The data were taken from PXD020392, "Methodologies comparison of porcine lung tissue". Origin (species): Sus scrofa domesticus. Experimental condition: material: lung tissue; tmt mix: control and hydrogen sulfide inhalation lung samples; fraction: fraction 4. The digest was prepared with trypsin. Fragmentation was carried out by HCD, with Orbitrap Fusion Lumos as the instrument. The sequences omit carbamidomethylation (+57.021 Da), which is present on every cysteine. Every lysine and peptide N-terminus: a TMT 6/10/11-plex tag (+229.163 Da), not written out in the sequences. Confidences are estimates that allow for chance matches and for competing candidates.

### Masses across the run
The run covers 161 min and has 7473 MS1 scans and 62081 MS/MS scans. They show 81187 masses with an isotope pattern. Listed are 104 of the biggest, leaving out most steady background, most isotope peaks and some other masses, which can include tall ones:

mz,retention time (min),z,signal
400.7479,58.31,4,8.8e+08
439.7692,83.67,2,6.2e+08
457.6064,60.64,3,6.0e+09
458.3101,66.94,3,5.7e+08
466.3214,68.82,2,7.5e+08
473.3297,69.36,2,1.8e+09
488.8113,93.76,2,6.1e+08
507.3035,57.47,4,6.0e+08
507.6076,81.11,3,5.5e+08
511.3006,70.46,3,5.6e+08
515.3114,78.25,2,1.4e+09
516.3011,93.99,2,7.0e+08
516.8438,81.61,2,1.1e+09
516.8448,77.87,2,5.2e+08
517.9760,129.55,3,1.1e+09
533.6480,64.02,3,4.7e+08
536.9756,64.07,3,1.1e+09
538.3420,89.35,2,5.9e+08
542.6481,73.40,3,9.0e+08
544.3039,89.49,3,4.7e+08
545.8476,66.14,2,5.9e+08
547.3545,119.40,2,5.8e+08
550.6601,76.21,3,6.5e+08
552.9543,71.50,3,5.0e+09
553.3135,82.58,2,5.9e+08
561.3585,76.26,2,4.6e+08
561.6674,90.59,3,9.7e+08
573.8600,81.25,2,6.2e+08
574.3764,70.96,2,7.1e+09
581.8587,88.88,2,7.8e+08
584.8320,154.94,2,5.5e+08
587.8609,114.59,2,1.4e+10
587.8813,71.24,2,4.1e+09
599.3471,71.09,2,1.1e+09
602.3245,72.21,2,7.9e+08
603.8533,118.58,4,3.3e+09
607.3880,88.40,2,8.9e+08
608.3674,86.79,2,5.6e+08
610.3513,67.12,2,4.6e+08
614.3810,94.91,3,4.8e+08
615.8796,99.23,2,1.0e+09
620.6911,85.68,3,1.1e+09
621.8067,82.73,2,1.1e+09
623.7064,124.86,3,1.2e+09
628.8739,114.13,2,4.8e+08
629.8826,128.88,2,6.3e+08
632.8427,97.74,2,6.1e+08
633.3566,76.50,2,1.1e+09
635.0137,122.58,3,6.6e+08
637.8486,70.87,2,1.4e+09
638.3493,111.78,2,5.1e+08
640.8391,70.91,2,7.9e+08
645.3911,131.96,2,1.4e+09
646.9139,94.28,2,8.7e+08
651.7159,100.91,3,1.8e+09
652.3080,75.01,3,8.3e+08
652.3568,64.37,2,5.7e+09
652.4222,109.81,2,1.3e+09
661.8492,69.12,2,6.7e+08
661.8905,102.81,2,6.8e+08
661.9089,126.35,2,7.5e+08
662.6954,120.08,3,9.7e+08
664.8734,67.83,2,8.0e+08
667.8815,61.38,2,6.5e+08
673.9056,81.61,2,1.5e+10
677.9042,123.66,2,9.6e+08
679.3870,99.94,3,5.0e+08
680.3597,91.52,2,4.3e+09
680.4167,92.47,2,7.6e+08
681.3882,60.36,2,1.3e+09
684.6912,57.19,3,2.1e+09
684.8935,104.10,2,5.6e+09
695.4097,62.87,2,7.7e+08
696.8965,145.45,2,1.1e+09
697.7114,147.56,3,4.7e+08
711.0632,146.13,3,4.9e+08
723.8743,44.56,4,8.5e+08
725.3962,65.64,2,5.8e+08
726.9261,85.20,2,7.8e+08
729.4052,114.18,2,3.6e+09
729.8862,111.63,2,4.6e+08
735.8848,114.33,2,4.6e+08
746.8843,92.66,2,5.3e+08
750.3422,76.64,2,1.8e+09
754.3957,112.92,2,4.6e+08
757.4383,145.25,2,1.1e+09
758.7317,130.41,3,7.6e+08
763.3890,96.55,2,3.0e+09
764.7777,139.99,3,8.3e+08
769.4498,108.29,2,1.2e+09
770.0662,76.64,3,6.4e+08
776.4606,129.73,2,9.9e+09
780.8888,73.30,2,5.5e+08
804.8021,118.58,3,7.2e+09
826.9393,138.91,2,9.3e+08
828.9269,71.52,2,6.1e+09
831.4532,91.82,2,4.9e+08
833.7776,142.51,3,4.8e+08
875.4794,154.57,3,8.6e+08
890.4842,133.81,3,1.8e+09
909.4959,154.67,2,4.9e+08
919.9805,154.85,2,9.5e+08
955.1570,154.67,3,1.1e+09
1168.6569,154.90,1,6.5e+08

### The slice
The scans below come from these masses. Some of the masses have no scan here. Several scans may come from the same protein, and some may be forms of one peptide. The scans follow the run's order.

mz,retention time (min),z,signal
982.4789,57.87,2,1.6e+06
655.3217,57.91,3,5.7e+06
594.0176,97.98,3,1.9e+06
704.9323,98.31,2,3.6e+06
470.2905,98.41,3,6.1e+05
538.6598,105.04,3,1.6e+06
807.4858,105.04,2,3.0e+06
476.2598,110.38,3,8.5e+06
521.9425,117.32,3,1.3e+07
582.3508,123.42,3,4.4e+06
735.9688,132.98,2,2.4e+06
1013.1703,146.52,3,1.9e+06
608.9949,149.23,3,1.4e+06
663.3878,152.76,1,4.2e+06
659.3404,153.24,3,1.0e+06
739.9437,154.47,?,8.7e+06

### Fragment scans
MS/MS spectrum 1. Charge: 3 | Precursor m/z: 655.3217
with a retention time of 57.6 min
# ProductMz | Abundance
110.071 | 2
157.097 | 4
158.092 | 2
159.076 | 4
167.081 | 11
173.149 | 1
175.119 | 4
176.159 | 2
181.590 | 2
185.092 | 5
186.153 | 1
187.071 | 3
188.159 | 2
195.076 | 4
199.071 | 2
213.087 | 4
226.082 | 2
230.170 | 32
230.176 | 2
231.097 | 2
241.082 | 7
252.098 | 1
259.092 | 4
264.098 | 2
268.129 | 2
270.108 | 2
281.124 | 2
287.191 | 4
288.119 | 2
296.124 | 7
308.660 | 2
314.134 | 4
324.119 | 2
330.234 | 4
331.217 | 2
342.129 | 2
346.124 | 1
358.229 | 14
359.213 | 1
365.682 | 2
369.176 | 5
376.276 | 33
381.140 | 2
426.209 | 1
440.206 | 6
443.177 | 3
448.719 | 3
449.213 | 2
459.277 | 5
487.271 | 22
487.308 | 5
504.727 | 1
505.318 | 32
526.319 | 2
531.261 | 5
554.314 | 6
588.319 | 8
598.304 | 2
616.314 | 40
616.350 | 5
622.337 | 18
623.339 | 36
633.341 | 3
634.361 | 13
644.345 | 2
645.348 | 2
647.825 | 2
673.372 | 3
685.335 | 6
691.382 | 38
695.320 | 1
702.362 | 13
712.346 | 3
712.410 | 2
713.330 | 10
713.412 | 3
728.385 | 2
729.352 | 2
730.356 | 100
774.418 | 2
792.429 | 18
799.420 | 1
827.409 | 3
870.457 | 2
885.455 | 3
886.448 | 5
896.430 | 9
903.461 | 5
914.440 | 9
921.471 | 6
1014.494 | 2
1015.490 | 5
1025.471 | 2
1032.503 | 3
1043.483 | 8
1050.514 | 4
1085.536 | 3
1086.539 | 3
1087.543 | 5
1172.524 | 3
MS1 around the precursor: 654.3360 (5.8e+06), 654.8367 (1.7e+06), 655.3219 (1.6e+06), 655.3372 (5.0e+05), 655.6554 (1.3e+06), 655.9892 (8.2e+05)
Peak identities:
ion	m/z
int. PS-CO	157.097
int. TG	159.076
int. PS-H2O	167.081
int. PS	185.092
int. GE	187.071
int. ET-H2O	213.087
cleaved tag	230.170
int. ET	231.097
int. EE-H2O	241.082
int. EE	259.092
int. ETG-H2O	270.108
int. ETG	288.119
int. PSE-H2O	296.124
int. PSE	314.134
a1	330.234
int. SEE	346.124
b1	358.229
y1	376.276
int. PSEE	443.177
a2	459.277
b2	487.271
y2-H2O	487.308
y2	505.318
a3	588.319
b3-H2O	598.304
b3	616.314
y3-H2O	616.350
y3	634.361
y4-H2O	673.372
y4	691.382
a4	702.362
b4-H2O	712.346
b4-NH3	713.330
b4	730.356
y5-H2O	774.418
y5	792.429
b5	827.409
a6	886.448
b6-H2O	896.430
y6-H2O	903.461
b6	914.440
y6	921.471
a7	1015.490
b7-H2O	1025.471
y7-H2O	1032.503
b7	1043.483
y7	1050.514
b8	1172.524
What it could be:
1. QEENPSEETGEEK, 99%
Protein: Alpha-endosulfine (A0A4X1SER2)

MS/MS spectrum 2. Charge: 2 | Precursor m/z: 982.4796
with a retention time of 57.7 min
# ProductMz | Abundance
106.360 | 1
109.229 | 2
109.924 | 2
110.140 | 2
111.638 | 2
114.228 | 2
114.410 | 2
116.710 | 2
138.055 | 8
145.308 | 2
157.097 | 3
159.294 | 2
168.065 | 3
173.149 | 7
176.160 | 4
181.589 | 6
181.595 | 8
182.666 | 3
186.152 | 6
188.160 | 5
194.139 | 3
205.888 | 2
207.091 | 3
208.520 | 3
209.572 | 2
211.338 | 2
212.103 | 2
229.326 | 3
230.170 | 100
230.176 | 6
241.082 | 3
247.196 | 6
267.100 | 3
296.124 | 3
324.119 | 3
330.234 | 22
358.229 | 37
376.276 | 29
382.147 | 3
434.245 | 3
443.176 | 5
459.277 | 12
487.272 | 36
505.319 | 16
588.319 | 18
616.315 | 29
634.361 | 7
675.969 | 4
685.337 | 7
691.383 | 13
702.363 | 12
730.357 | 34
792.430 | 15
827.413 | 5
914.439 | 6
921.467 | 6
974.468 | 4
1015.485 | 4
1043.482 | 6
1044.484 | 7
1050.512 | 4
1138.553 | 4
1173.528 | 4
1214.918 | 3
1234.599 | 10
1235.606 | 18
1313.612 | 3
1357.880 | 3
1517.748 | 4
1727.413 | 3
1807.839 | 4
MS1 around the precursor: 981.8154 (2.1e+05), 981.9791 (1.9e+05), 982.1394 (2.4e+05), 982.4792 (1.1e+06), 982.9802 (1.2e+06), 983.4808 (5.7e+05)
Same neutral mass as scan 1, in a different charge state and at about the same time. Recurring here: scan 1's b7, y1, y2, y3, y4, y5, y6 and y7.
Peak identities:
ion	m/z
int. NP	212.103
cleaved tag	230.170
a1	330.234
b1	358.229
y1	376.276
int. PSEE	443.176
a2	459.277
b2	487.272
y2	505.319
a3	588.319
b3	616.315
y3	634.361
y4	691.383
a4	702.363
b4	730.357
y5	792.430
b5	827.413
b6	914.439
y6	921.467
a7	1015.485
b7	1043.482
b7 M+1	1044.484
y7	1050.512
y9	1234.599
What it could be:
1. QEENPSEETGEEK, 99%
Protein: Alpha-endosulfine (A0A4X1SER2)

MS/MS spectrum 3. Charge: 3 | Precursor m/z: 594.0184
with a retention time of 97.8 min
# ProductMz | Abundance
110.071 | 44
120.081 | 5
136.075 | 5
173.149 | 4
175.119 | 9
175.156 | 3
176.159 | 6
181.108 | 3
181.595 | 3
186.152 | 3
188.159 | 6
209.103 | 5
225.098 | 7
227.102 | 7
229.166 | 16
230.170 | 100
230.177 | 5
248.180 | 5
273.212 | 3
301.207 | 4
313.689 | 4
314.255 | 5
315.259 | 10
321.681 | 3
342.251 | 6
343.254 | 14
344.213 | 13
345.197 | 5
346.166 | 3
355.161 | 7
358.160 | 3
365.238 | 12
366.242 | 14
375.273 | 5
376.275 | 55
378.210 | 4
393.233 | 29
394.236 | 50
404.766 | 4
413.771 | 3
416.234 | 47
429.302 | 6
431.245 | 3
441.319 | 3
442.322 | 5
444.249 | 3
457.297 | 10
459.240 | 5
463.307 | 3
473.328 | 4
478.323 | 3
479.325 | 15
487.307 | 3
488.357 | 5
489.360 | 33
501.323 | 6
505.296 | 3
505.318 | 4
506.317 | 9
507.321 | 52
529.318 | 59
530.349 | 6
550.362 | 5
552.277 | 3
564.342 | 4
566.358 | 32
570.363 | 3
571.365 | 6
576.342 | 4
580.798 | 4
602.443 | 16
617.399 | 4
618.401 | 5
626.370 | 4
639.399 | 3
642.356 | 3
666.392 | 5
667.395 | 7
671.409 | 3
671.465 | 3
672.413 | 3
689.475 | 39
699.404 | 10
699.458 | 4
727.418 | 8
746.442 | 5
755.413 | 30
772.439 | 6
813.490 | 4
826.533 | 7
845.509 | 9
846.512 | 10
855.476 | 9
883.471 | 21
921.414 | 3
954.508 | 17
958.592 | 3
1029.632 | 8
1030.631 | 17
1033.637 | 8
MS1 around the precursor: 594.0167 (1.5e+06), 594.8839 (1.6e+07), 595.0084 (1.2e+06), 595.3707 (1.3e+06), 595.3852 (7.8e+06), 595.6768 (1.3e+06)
Peak identities:
ion	m/z
imm H	110.071
cleaved tag	230.170
a1	273.212
b1	301.207
int. PEQ	355.161
y1	376.275
y5-H2O++	404.766
y5++	413.771
b2	416.234
y2	489.360
a3	501.323
b3	529.318
b9-H2O++	580.798
y3	602.443
b4	626.370
y4-H2O	671.465
y4	689.475
a5	727.418
b5	755.413
y5	826.533
a6	855.476
b6	883.471
b7	954.508
What it could be:
1. ADLPEQAHSIIK, 99%
Protein: Apoptotic protease-activating factor 1 (APAF1, A0A8D0U2F6)

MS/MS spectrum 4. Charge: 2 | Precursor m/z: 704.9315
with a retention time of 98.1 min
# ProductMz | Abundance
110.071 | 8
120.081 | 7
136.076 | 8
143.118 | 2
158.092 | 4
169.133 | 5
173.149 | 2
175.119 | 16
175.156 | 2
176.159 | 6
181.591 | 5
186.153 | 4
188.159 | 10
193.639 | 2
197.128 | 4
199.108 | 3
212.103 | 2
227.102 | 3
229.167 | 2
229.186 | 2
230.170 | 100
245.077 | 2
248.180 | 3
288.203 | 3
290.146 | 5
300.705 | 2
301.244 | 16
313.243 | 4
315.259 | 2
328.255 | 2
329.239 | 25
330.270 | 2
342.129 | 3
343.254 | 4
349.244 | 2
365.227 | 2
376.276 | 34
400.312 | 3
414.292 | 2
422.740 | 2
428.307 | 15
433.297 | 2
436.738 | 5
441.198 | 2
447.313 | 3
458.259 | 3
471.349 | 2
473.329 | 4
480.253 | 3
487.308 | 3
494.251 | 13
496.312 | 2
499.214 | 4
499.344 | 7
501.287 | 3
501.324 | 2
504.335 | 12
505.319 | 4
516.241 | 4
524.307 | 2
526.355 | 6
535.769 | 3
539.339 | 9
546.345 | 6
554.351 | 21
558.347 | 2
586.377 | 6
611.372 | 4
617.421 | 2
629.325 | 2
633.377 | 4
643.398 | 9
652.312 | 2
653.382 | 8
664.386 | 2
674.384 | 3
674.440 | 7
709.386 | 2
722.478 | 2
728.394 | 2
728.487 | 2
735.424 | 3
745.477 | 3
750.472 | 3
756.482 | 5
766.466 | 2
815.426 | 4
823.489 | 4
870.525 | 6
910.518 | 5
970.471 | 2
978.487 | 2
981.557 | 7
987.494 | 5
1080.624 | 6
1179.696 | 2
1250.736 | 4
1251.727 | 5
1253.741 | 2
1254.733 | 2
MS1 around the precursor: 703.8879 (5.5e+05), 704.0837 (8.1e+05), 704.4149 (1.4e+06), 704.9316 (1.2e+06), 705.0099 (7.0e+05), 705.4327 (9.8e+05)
Peak identities:
ion	m/z
imm Y	136.076
cleaved tag	230.170
a1	301.244
b1	329.239
y1	376.276
a2	400.312
b2	428.307
a3	471.349
b3	499.344
y2	539.339
b4	586.377
b5	643.398
y3	653.382
a6	728.487
b6	756.482
y4	766.466
y5	823.489
b7	870.525
y6	910.518
y7	981.557
y8	1080.624
What it could be:
1. VVASGLNYK, 99%
Protein: Neuroblastoma-amplified sequence (A0A480W032)
Probably mixed in: RLEEDDM[+15.9949]YSVLPEDR (3+), giving y1 175.119, y2 290.146, y4 516.241, y5 629.325, y6 728.394, y7 815.426, y8 978.487, b6 987.494

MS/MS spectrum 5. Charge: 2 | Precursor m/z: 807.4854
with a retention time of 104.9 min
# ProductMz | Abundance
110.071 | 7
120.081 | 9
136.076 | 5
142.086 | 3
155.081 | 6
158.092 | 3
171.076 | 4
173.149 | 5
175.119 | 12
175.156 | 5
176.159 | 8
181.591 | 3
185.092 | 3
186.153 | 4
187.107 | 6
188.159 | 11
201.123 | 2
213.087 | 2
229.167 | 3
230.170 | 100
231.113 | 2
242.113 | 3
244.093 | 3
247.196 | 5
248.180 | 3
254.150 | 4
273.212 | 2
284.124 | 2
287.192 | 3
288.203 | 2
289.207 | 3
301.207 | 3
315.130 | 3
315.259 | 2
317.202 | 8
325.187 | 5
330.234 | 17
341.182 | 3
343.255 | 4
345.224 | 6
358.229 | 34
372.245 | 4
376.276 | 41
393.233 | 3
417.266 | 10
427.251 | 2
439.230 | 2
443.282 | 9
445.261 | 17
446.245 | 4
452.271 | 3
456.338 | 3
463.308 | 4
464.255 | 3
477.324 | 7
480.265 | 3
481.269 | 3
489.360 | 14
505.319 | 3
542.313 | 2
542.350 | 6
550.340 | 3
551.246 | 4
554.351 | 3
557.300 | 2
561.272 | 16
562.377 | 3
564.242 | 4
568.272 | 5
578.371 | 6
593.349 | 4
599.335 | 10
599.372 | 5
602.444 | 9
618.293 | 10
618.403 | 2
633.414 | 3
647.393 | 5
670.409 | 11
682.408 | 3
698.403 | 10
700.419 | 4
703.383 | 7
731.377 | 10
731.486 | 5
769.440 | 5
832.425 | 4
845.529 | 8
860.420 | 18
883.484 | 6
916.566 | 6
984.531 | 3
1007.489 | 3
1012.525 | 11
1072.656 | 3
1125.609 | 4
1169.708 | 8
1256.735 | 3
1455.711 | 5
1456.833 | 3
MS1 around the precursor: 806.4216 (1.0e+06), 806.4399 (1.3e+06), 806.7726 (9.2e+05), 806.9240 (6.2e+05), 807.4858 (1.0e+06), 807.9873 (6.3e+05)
Peak identities:
ion	m/z
cleaved tag	230.170
int. SPG	242.113
int. PGV	254.150
int. ANE	315.130
int. PGVA	325.187
a1	330.234
int. SPGV	341.182
b1	358.229
y1	376.276
a2	417.266
b2-H2O	427.251
int. PGVAN	439.230
b2	445.261
y2	489.360
b3	542.313
int. PGVANE	568.272
b4	599.335
y3	602.444
a5	670.409
b5	698.403
y4	731.486
b6	769.440
y5	845.529
b7	883.484
y6	916.566
a8	984.531
b8	1012.525
y8	1072.656
b9	1125.609
y9	1169.708
y10	1256.735
What it could be:
1. QSPGVANELLK, 99%
Protein: Neuroblastoma-amplified sequence (A0A480W032)

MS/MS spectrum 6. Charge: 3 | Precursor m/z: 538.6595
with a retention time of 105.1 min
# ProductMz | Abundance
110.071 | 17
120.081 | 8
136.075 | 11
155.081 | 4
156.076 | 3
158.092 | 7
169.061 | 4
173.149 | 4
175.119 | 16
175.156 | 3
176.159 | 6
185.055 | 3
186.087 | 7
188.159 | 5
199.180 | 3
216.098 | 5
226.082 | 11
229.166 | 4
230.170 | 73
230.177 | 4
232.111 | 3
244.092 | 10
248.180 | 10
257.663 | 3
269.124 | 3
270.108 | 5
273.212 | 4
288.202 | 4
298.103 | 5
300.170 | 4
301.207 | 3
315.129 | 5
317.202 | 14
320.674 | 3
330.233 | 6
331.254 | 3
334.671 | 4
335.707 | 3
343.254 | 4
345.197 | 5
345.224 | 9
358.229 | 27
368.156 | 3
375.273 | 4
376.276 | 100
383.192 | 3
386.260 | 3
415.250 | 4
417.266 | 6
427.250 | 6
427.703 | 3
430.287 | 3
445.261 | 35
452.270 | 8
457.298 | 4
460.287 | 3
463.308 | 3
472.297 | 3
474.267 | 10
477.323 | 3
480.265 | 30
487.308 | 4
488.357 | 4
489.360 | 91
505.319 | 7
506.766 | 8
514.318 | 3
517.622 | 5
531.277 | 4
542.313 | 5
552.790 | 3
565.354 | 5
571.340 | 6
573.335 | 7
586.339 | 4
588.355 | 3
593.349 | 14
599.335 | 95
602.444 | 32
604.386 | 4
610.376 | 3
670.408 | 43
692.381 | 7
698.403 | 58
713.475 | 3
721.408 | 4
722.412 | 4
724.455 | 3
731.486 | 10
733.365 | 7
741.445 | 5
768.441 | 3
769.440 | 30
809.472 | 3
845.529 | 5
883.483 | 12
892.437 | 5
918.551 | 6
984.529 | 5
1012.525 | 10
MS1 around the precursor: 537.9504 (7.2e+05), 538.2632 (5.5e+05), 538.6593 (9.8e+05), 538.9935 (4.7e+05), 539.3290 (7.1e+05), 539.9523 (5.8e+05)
Same neutral mass as scan 5, at another charge and at about the same time. Recurring here: scan 5's b6, b7, b8, y1, y2, y3, y4 and y5.
Peak identities:
ion	m/z
int. PG	155.081
int. AN-CO	158.092
int. AN	186.087
int. NE-CO	216.098
int. NE-H2O	226.082
cleaved tag	230.170
int. NE	244.092
int. ANE	315.129
a1	330.233
b1	358.229
y1	376.276
a2	417.266
b2-H2O	427.250
b2	445.261
y2	489.360
a3	514.318
b3	542.313
a4	571.340
b4	599.335
y3	602.444
a5	670.408
b5	698.403
y4-H2O	713.475
y4	731.486
a6	741.445
b6	769.440
y5	845.529
b7	883.483
a8	984.529
b8	1012.525
What it could be:
1. QSPGVANELLK, 99%
Protein: Neuroblastoma-amplified sequence (A0A480W032)
Probably mixed in: SYLQGTCVEGLR (3+), giving y1 175.119, y2 288.202, y3 345.224, y4 474.267, b2 480.265, y5 573.335, b3 593.349, b4 721.408, y6 733.365

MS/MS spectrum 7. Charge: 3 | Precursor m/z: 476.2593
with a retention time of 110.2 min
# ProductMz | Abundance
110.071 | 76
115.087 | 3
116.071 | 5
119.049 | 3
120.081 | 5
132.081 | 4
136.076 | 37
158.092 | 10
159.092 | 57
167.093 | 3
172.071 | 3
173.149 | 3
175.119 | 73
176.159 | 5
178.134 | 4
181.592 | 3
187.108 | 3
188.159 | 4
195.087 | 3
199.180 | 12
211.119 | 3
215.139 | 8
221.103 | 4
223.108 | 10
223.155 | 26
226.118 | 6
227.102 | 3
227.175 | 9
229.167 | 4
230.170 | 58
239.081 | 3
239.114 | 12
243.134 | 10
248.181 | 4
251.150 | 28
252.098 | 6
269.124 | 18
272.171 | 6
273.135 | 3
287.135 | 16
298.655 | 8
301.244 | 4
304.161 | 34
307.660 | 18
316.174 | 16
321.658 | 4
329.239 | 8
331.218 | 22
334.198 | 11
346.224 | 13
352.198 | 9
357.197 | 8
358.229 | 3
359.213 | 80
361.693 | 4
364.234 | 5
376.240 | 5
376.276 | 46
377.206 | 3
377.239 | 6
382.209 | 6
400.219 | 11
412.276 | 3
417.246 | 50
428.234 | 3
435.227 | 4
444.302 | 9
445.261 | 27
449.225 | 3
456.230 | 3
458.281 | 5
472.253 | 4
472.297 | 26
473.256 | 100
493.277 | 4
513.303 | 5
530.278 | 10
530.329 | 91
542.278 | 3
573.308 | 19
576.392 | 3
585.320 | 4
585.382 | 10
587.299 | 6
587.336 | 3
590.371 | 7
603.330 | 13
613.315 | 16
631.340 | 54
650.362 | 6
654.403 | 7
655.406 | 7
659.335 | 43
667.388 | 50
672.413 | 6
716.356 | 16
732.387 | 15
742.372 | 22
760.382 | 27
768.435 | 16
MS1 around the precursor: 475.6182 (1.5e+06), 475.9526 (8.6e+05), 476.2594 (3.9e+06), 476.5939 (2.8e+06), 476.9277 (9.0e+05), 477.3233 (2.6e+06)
Peak identities:
ion	m/z
imm H	110.071
y1-NH3	158.092
imm W	159.092
y1	175.119
int. LL-CO	199.180
int. TH-CO	211.119
int. LE-CO	215.139
int. TH-H2O	221.103
int. HL-CO	223.155
int. LL	227.175
cleaved tag	230.170
int. TH	239.114
int. LE	243.134
int. HL	251.150
y2-NH3	287.135
y2	304.161
a1	331.218
y5++	334.198
int. THL	352.198
b1	359.213
int. HLL	364.234
y3-NH3	400.219
y3	417.246
a2	445.261
b5++	449.225
b2-NH3	456.230
b2	473.256
int. HLLE	493.277
y4-NH3	513.303
y4	530.329
a3	631.340
y5-NH3	650.362
b3	659.335
y5	667.388
a4	732.387
b4-H2O	742.372
b4	760.382
y6	768.435
What it could be:
1. ENWTHLLER, 99%
Protein: Aminopeptidase (A0A8D0V019)

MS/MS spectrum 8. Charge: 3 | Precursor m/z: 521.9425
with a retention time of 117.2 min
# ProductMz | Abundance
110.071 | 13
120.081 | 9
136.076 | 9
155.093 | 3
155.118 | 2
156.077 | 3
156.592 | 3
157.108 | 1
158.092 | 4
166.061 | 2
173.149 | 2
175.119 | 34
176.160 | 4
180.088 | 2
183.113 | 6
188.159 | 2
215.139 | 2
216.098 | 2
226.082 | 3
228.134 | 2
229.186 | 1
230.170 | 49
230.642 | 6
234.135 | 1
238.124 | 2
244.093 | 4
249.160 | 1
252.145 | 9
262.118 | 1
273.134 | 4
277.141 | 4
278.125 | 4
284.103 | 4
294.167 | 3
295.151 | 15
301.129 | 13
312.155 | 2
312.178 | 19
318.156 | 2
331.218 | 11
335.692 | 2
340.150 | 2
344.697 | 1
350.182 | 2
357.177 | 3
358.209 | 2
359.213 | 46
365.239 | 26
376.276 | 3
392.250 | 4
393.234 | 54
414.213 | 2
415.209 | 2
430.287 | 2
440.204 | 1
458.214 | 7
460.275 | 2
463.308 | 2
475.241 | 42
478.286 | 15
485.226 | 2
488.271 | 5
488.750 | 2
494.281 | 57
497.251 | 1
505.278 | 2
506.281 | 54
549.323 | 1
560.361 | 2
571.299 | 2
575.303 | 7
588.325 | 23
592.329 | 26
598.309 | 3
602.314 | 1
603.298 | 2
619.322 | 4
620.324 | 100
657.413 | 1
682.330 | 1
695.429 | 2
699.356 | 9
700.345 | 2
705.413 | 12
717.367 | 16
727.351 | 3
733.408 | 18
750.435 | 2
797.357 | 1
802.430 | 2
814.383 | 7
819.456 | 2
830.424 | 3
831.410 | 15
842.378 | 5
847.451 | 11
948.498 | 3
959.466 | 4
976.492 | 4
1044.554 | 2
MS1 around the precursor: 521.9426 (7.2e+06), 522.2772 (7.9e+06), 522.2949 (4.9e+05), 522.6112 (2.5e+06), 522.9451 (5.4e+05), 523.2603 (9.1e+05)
Peak identities:
ion	m/z
imm H	110.071
imm F	120.081
imm Y	136.076
y2++	156.592
y1-H2O	157.108
y1-NH3	158.092
y1	175.119
int. NE-CO	216.098
int. NE-H2O	226.082
int. NL	228.134
cleaved tag	230.170
y3++	238.124
int. NE	244.093
int. FN	262.118
int. YH-CO	273.134
y2-H2O	294.167
y2-NH3	295.151
int. YH	301.129
y2	312.178
a1	331.218
y5-H2O++	350.182
int. LNE	357.177
b1	359.213
int. LYH	414.213
y3-NH3	458.214
y3	475.241
a2	478.286
b2-H2O	488.271
b2	506.281
y4-NH3	571.299
y4	588.325
a3	592.329
b3-H2O	602.314
b3	620.324
y5-H2O	699.356
y5-NH3	700.345
a4	705.413
y5	717.367
b4	733.408
y6-NH3	814.383
a5	819.456
b5-NH3	830.424
y6	831.410
b5	847.451
a6	948.498
b6-NH3	959.466
b6	976.492
What it could be:
1. EFNLNELYHR, 99%
Protein: Thioredoxin-related transmembrane protein 2 (A0A8D0VBW3)

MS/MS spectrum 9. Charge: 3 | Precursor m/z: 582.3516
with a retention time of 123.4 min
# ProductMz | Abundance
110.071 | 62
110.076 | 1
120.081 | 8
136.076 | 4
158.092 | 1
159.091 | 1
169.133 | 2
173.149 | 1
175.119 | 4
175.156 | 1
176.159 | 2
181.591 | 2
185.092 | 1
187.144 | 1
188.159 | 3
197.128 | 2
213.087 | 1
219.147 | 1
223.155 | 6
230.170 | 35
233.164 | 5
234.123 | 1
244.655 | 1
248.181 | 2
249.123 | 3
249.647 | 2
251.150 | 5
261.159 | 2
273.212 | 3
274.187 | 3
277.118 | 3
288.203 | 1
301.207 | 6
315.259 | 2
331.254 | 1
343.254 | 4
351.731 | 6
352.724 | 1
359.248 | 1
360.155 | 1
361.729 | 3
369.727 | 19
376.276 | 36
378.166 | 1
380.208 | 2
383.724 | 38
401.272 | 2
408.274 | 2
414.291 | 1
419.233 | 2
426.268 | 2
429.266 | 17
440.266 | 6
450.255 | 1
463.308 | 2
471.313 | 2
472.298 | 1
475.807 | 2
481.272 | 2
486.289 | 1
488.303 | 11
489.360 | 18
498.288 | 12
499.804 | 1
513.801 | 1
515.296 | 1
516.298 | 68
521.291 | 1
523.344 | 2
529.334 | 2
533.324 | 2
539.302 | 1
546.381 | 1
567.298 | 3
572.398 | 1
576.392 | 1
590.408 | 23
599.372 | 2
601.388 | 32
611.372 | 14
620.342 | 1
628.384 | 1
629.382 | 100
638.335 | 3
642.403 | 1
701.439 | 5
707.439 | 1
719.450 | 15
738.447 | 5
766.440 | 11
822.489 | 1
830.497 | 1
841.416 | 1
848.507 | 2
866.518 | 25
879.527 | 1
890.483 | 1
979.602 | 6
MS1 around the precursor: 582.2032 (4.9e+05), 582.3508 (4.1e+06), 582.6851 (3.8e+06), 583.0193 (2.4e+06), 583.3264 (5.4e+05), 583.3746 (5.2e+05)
Peak identities:
ion	m/z
imm H	110.071
imm F	120.081
int. LH-CO	223.155
cleaved tag	230.170
int. LF-CO	233.164
int. FE-CO	249.123
int. LH	251.150
int. LF	261.159
a1	273.212
int. FE	277.118
b1	301.207
y1-NH3	359.248
int. FET-H2O	360.155
y1	376.276
int. FET	378.166
b5++	383.724
a2	401.272
b2	429.266
b6++	440.266
a3	488.303
y2	489.360
b3-H2O	498.288
b7++	513.801
b3	516.298
y3-H2O	572.398
y3	590.408
a4	601.388
b4-H2O	611.372
b4	629.382
y4-H2O	701.439
y4	719.450
a5	738.447
b5	766.440
y5-H2O	848.507
y5	866.518
b6	879.527
y6	979.602
What it could be:
1. AQSLHLFETLK, 99%
Protein: Neuroblastoma-amplified sequence (A0A480W032)

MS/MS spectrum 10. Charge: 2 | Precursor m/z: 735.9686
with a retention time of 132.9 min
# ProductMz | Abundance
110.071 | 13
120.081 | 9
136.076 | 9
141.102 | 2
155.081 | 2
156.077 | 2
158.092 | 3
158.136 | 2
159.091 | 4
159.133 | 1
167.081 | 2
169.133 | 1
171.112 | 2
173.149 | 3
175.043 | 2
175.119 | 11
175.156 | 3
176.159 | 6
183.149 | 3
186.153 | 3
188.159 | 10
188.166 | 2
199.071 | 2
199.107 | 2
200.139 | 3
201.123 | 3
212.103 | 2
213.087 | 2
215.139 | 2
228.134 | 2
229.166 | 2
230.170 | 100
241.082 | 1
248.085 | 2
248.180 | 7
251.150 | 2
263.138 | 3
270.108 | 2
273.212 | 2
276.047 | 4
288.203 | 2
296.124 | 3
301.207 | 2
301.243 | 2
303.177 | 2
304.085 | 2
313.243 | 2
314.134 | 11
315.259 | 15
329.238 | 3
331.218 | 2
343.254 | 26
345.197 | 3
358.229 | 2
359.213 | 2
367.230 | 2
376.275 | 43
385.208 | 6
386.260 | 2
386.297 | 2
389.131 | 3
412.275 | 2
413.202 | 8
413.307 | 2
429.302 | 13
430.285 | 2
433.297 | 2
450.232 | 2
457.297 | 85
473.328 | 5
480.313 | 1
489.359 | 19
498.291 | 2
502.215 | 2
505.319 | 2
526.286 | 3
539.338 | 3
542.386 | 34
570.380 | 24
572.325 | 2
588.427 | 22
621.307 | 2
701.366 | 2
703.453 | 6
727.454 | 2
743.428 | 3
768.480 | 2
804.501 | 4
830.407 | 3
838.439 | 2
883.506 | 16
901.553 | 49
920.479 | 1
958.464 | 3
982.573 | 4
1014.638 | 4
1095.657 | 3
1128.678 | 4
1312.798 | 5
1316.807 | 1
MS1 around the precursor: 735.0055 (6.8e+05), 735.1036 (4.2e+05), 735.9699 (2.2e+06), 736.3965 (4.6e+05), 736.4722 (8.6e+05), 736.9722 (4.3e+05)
Peak identities:
ion	m/z
int. PT-CO	171.112
int. PT	199.107
int. NI-CO	200.139
int. NI	228.134
cleaved tag	230.170
int. PTD-H2O	296.124
int. PTD	314.134
a1	315.259
b1	343.254
y1	376.275
int. PTDV	413.202
a2	429.302
b2	457.297
y2	489.359
int. PTDVL	526.286
a3	542.386
b3	570.380
y3	588.427
y4	703.453
precursor-NH3++	727.454
b5	768.480
y5	804.501
b6	883.506
y6	901.553
b7	982.573
y7	1014.638
b8	1095.657
y8	1128.678
What it could be:
1. LNIPTDVLK, 99%
Protein: Aminopeptidase (A0A8D0V019)

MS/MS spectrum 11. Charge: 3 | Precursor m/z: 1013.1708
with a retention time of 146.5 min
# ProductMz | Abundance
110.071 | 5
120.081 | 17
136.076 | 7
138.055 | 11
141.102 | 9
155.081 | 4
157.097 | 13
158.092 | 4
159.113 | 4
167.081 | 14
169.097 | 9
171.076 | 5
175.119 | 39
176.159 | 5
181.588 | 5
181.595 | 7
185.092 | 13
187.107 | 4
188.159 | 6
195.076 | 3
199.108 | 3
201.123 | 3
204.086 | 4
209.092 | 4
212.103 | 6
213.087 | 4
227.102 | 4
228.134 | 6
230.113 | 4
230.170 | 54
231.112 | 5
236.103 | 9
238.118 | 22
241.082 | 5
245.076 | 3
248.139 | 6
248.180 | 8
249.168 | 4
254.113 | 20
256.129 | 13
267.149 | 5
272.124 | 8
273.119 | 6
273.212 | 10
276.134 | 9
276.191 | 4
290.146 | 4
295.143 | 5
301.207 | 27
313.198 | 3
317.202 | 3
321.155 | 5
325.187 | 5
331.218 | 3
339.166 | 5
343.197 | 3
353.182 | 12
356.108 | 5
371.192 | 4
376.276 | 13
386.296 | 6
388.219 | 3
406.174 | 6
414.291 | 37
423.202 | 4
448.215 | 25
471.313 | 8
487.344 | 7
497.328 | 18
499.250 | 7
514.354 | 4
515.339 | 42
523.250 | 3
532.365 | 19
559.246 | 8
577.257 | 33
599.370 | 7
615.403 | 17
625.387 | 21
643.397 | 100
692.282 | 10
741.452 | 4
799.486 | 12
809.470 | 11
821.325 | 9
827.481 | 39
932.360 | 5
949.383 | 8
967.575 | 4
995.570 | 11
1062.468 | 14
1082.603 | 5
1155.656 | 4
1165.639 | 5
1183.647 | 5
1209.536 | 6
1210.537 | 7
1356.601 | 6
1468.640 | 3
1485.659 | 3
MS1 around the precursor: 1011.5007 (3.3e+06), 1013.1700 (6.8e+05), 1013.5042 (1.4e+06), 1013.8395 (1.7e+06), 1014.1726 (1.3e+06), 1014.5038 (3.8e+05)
Peak identities:
ion	m/z
imm F	120.081
int. PA-CO	141.102
int. PS-CO	157.097
y1-NH3	158.092
int. SV-CO	159.113
int. PS-H2O	167.081
int. PA	169.097
y1	175.119
int. PS	185.092
int. SV	187.107
int. TP	199.108
int. TQ-H2O	212.103
int. VQ	228.134
int. TQ	230.113
cleaved tag	230.170
int. SPA-H2O	238.118
int. ED	245.076
int. QF-CO	248.139
int. PSS-H2O	254.113
int. SPA	256.129
int. FF-CO	267.149
int. PSS	272.124
y2-NH3	273.119
a1	273.212
int. QF	276.134
y2	290.146
int. FF	295.143
b1	301.207
int. LTQ-H2O	325.187
int. LTQ	343.197
int. PSPA	353.182
int. LQE	371.192
a2	386.296
b2	414.291
int. QFF	423.202
y4	448.215
a3	487.344
b3-H2O	497.328
int. PSSVQ	499.250
b3	515.339
y5-H2O	559.246
y5	577.257
a4	615.403
b4-H2O	625.387
b4	643.397
y6	692.282
a6	799.486
b6-H2O	809.470
y7	821.325
b6	827.481
y8-NH3	932.360
y8	949.383
a8	967.575
b8	995.570
y9	1062.468
b9	1082.603
a10	1155.656
b10-H2O	1165.639
b10	1183.647
y10	1209.536
y10 M+1	1210.537
y11	1356.601
What it could be:
1. ALTQPSPASTPSSVQFFLQEDEGTDR, 99%
Protein: Anion exchange protein (SLC4A2, A0A8D0VFW3)

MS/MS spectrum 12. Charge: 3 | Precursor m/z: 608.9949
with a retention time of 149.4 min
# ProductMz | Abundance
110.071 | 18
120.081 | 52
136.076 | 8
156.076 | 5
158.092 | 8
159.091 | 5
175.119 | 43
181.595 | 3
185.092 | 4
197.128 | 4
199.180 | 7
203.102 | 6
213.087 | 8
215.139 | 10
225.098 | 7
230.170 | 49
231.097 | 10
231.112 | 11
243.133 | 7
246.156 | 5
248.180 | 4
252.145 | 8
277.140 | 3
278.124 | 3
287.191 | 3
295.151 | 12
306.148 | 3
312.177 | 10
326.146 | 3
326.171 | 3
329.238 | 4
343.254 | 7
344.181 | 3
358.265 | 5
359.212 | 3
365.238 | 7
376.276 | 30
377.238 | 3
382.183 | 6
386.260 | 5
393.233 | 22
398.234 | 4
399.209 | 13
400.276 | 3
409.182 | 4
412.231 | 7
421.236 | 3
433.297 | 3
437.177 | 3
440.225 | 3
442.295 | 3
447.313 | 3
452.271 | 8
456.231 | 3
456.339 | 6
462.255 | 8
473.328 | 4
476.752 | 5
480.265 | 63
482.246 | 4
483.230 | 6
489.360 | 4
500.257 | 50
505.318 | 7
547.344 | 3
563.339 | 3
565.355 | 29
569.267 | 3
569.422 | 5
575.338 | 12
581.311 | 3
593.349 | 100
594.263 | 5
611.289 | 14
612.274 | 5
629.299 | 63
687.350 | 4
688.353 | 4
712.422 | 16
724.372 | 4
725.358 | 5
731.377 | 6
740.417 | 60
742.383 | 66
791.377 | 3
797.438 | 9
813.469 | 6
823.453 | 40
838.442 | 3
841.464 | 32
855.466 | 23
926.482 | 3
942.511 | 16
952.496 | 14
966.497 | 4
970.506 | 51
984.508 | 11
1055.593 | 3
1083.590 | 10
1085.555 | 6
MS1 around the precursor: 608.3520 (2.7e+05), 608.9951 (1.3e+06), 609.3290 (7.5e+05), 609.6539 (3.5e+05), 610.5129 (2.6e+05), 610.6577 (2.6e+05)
Peak identities:
ion	m/z
imm H	110.071
imm F	120.081
imm Y	136.076
y1-NH3	158.092
y1	175.119
int. TE-CO	203.102
int. TE-H2O	213.087
int. EL-CO	215.139
int. SH	225.098
cleaved tag	230.170
int. TE	231.097
int. EL	243.133
y2-NH3	295.151
y5-H2O++	306.148
y2	312.177
int. TSH	326.146
int. TEL-H2O	326.171
int. TEL	344.181
a1	365.238
y3-NH3	382.183
b1	393.233
y3	399.209
a2	452.271
b2-H2O	462.255
b2	480.265
y4-H2O	482.246
y4-NH3	483.230
y4	500.257
a3	565.355
b3-H2O	575.338
b3	593.349
y5-H2O	611.289
y5-NH3	612.274
y5	629.299
a4	712.422
y6-H2O	724.372
y6-NH3	725.358
b4	740.417
y6	742.383
a5	813.469
b5-H2O	823.453
y7-NH3	838.442
b5	841.464
y7	855.466
a6	942.511
b6-H2O	952.496
y8-H2O	966.497
b6	970.506
y8	984.508
a7	1055.593
b7	1083.590
y9	1085.555
What it could be:
1. YSLFTELLETSHR, 99%
Protein: Neuroblastoma-amplified sequence (A0A480W032)

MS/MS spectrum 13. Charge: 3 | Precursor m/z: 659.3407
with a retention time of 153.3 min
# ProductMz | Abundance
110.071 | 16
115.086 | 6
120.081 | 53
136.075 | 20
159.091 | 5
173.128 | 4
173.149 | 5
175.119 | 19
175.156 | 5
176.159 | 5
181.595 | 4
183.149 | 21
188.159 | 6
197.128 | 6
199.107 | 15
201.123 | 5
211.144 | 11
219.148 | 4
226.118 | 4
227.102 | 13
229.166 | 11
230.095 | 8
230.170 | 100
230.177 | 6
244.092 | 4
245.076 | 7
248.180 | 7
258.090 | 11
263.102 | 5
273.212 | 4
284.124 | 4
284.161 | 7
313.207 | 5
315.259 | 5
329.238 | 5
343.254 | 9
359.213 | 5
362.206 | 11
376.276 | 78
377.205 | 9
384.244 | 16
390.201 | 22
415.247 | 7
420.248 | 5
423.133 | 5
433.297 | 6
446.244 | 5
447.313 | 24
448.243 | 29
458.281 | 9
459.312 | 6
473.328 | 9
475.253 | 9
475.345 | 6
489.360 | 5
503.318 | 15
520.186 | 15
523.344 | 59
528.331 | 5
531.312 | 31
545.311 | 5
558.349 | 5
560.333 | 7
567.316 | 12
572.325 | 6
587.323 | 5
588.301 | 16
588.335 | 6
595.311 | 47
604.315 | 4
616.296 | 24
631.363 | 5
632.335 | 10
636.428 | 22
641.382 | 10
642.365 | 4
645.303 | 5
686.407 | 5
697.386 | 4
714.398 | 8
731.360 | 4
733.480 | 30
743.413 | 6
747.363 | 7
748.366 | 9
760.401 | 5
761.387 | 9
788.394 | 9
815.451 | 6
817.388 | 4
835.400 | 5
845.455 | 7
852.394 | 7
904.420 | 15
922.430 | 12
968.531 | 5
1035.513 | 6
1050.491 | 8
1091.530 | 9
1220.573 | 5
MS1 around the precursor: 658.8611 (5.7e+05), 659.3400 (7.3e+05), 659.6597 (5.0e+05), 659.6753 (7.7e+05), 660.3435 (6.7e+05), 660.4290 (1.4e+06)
Peak identities:
ion	m/z
imm F	120.081
cleaved tag	230.170
y1	376.276
b1	377.205
b2-CH4SO	384.244
a2	420.248
int. CFD	423.133
b2	448.243
int. PCFD	520.186
y2	523.344
b3-CH4SO	531.312
a3	567.316
b3	595.311
y3	636.428
y4	733.480
b5-CH4SO	788.394
b5	852.394
b7-CH4SO	1050.491
What it could be:
1. M[+15.9949]AFPCFDEPLFK, 99%
Protein: Aminopeptidase (A0A8D0V019)

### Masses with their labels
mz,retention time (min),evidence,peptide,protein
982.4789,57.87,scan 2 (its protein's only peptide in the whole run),QEENPSEETGEEK,Alpha-endosulfine (A0A4X1SER2) (rests on one peptide)
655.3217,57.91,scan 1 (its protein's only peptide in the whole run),QEENPSEETGEEK,Alpha-endosulfine (A0A4X1SER2) (rests on one peptide)
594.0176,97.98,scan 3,ADLPEQAHSIIK,APAF1
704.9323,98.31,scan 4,VVASGLNYK,Neuroblastoma-amplified sequence (A0A480W032)
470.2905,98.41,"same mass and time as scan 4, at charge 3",VVASGLNYK,Neuroblastoma-amplified sequence (A0A480W032)
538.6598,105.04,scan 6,QSPGVANELLK,Neuroblastoma-amplified sequence (A0A480W032)
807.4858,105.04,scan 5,QSPGVANELLK,Neuroblastoma-amplified sequence (A0A480W032)
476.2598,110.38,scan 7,ENWTHLLER,Aminopeptidase (A0A8D0V019)
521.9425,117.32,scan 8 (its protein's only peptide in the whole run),EFNLNELYHR,Thioredoxin-related transmembrane protein 2 (A0A8D0VBW3) (rests on one peptide)
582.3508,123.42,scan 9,AQSLHLFETLK,Neuroblastoma-amplified sequence (A0A480W032)
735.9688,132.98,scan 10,LNIPTDVLK,Aminopeptidase (A0A8D0V019)
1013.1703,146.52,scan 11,ALTQPSPASTPSSVQFFLQEDEGTDR,SLC4A2
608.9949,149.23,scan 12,YSLFTELLETSHR,Neuroblastoma-amplified sequence (A0A480W032)
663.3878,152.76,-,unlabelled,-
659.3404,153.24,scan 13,M[+15.9949]AFPCFDEPLFK,Aminopeptidase (A0A8D0V019)
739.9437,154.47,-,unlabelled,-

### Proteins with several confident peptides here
- Scans 4, 5, 6, 9 and 12: 4 peptides of Neuroblastoma-amplified sequence (A0A480W032). These scans cover residues 945-955, 1716-1726, 1786-1794 and 2150-2162 of its 2364 residues.
- Scans 7, 10 and 13: 3 peptides of Aminopeptidase (A0A8D0V019). These scans cover residues 202-213, 780-788 and 874-882 of its 956 residues.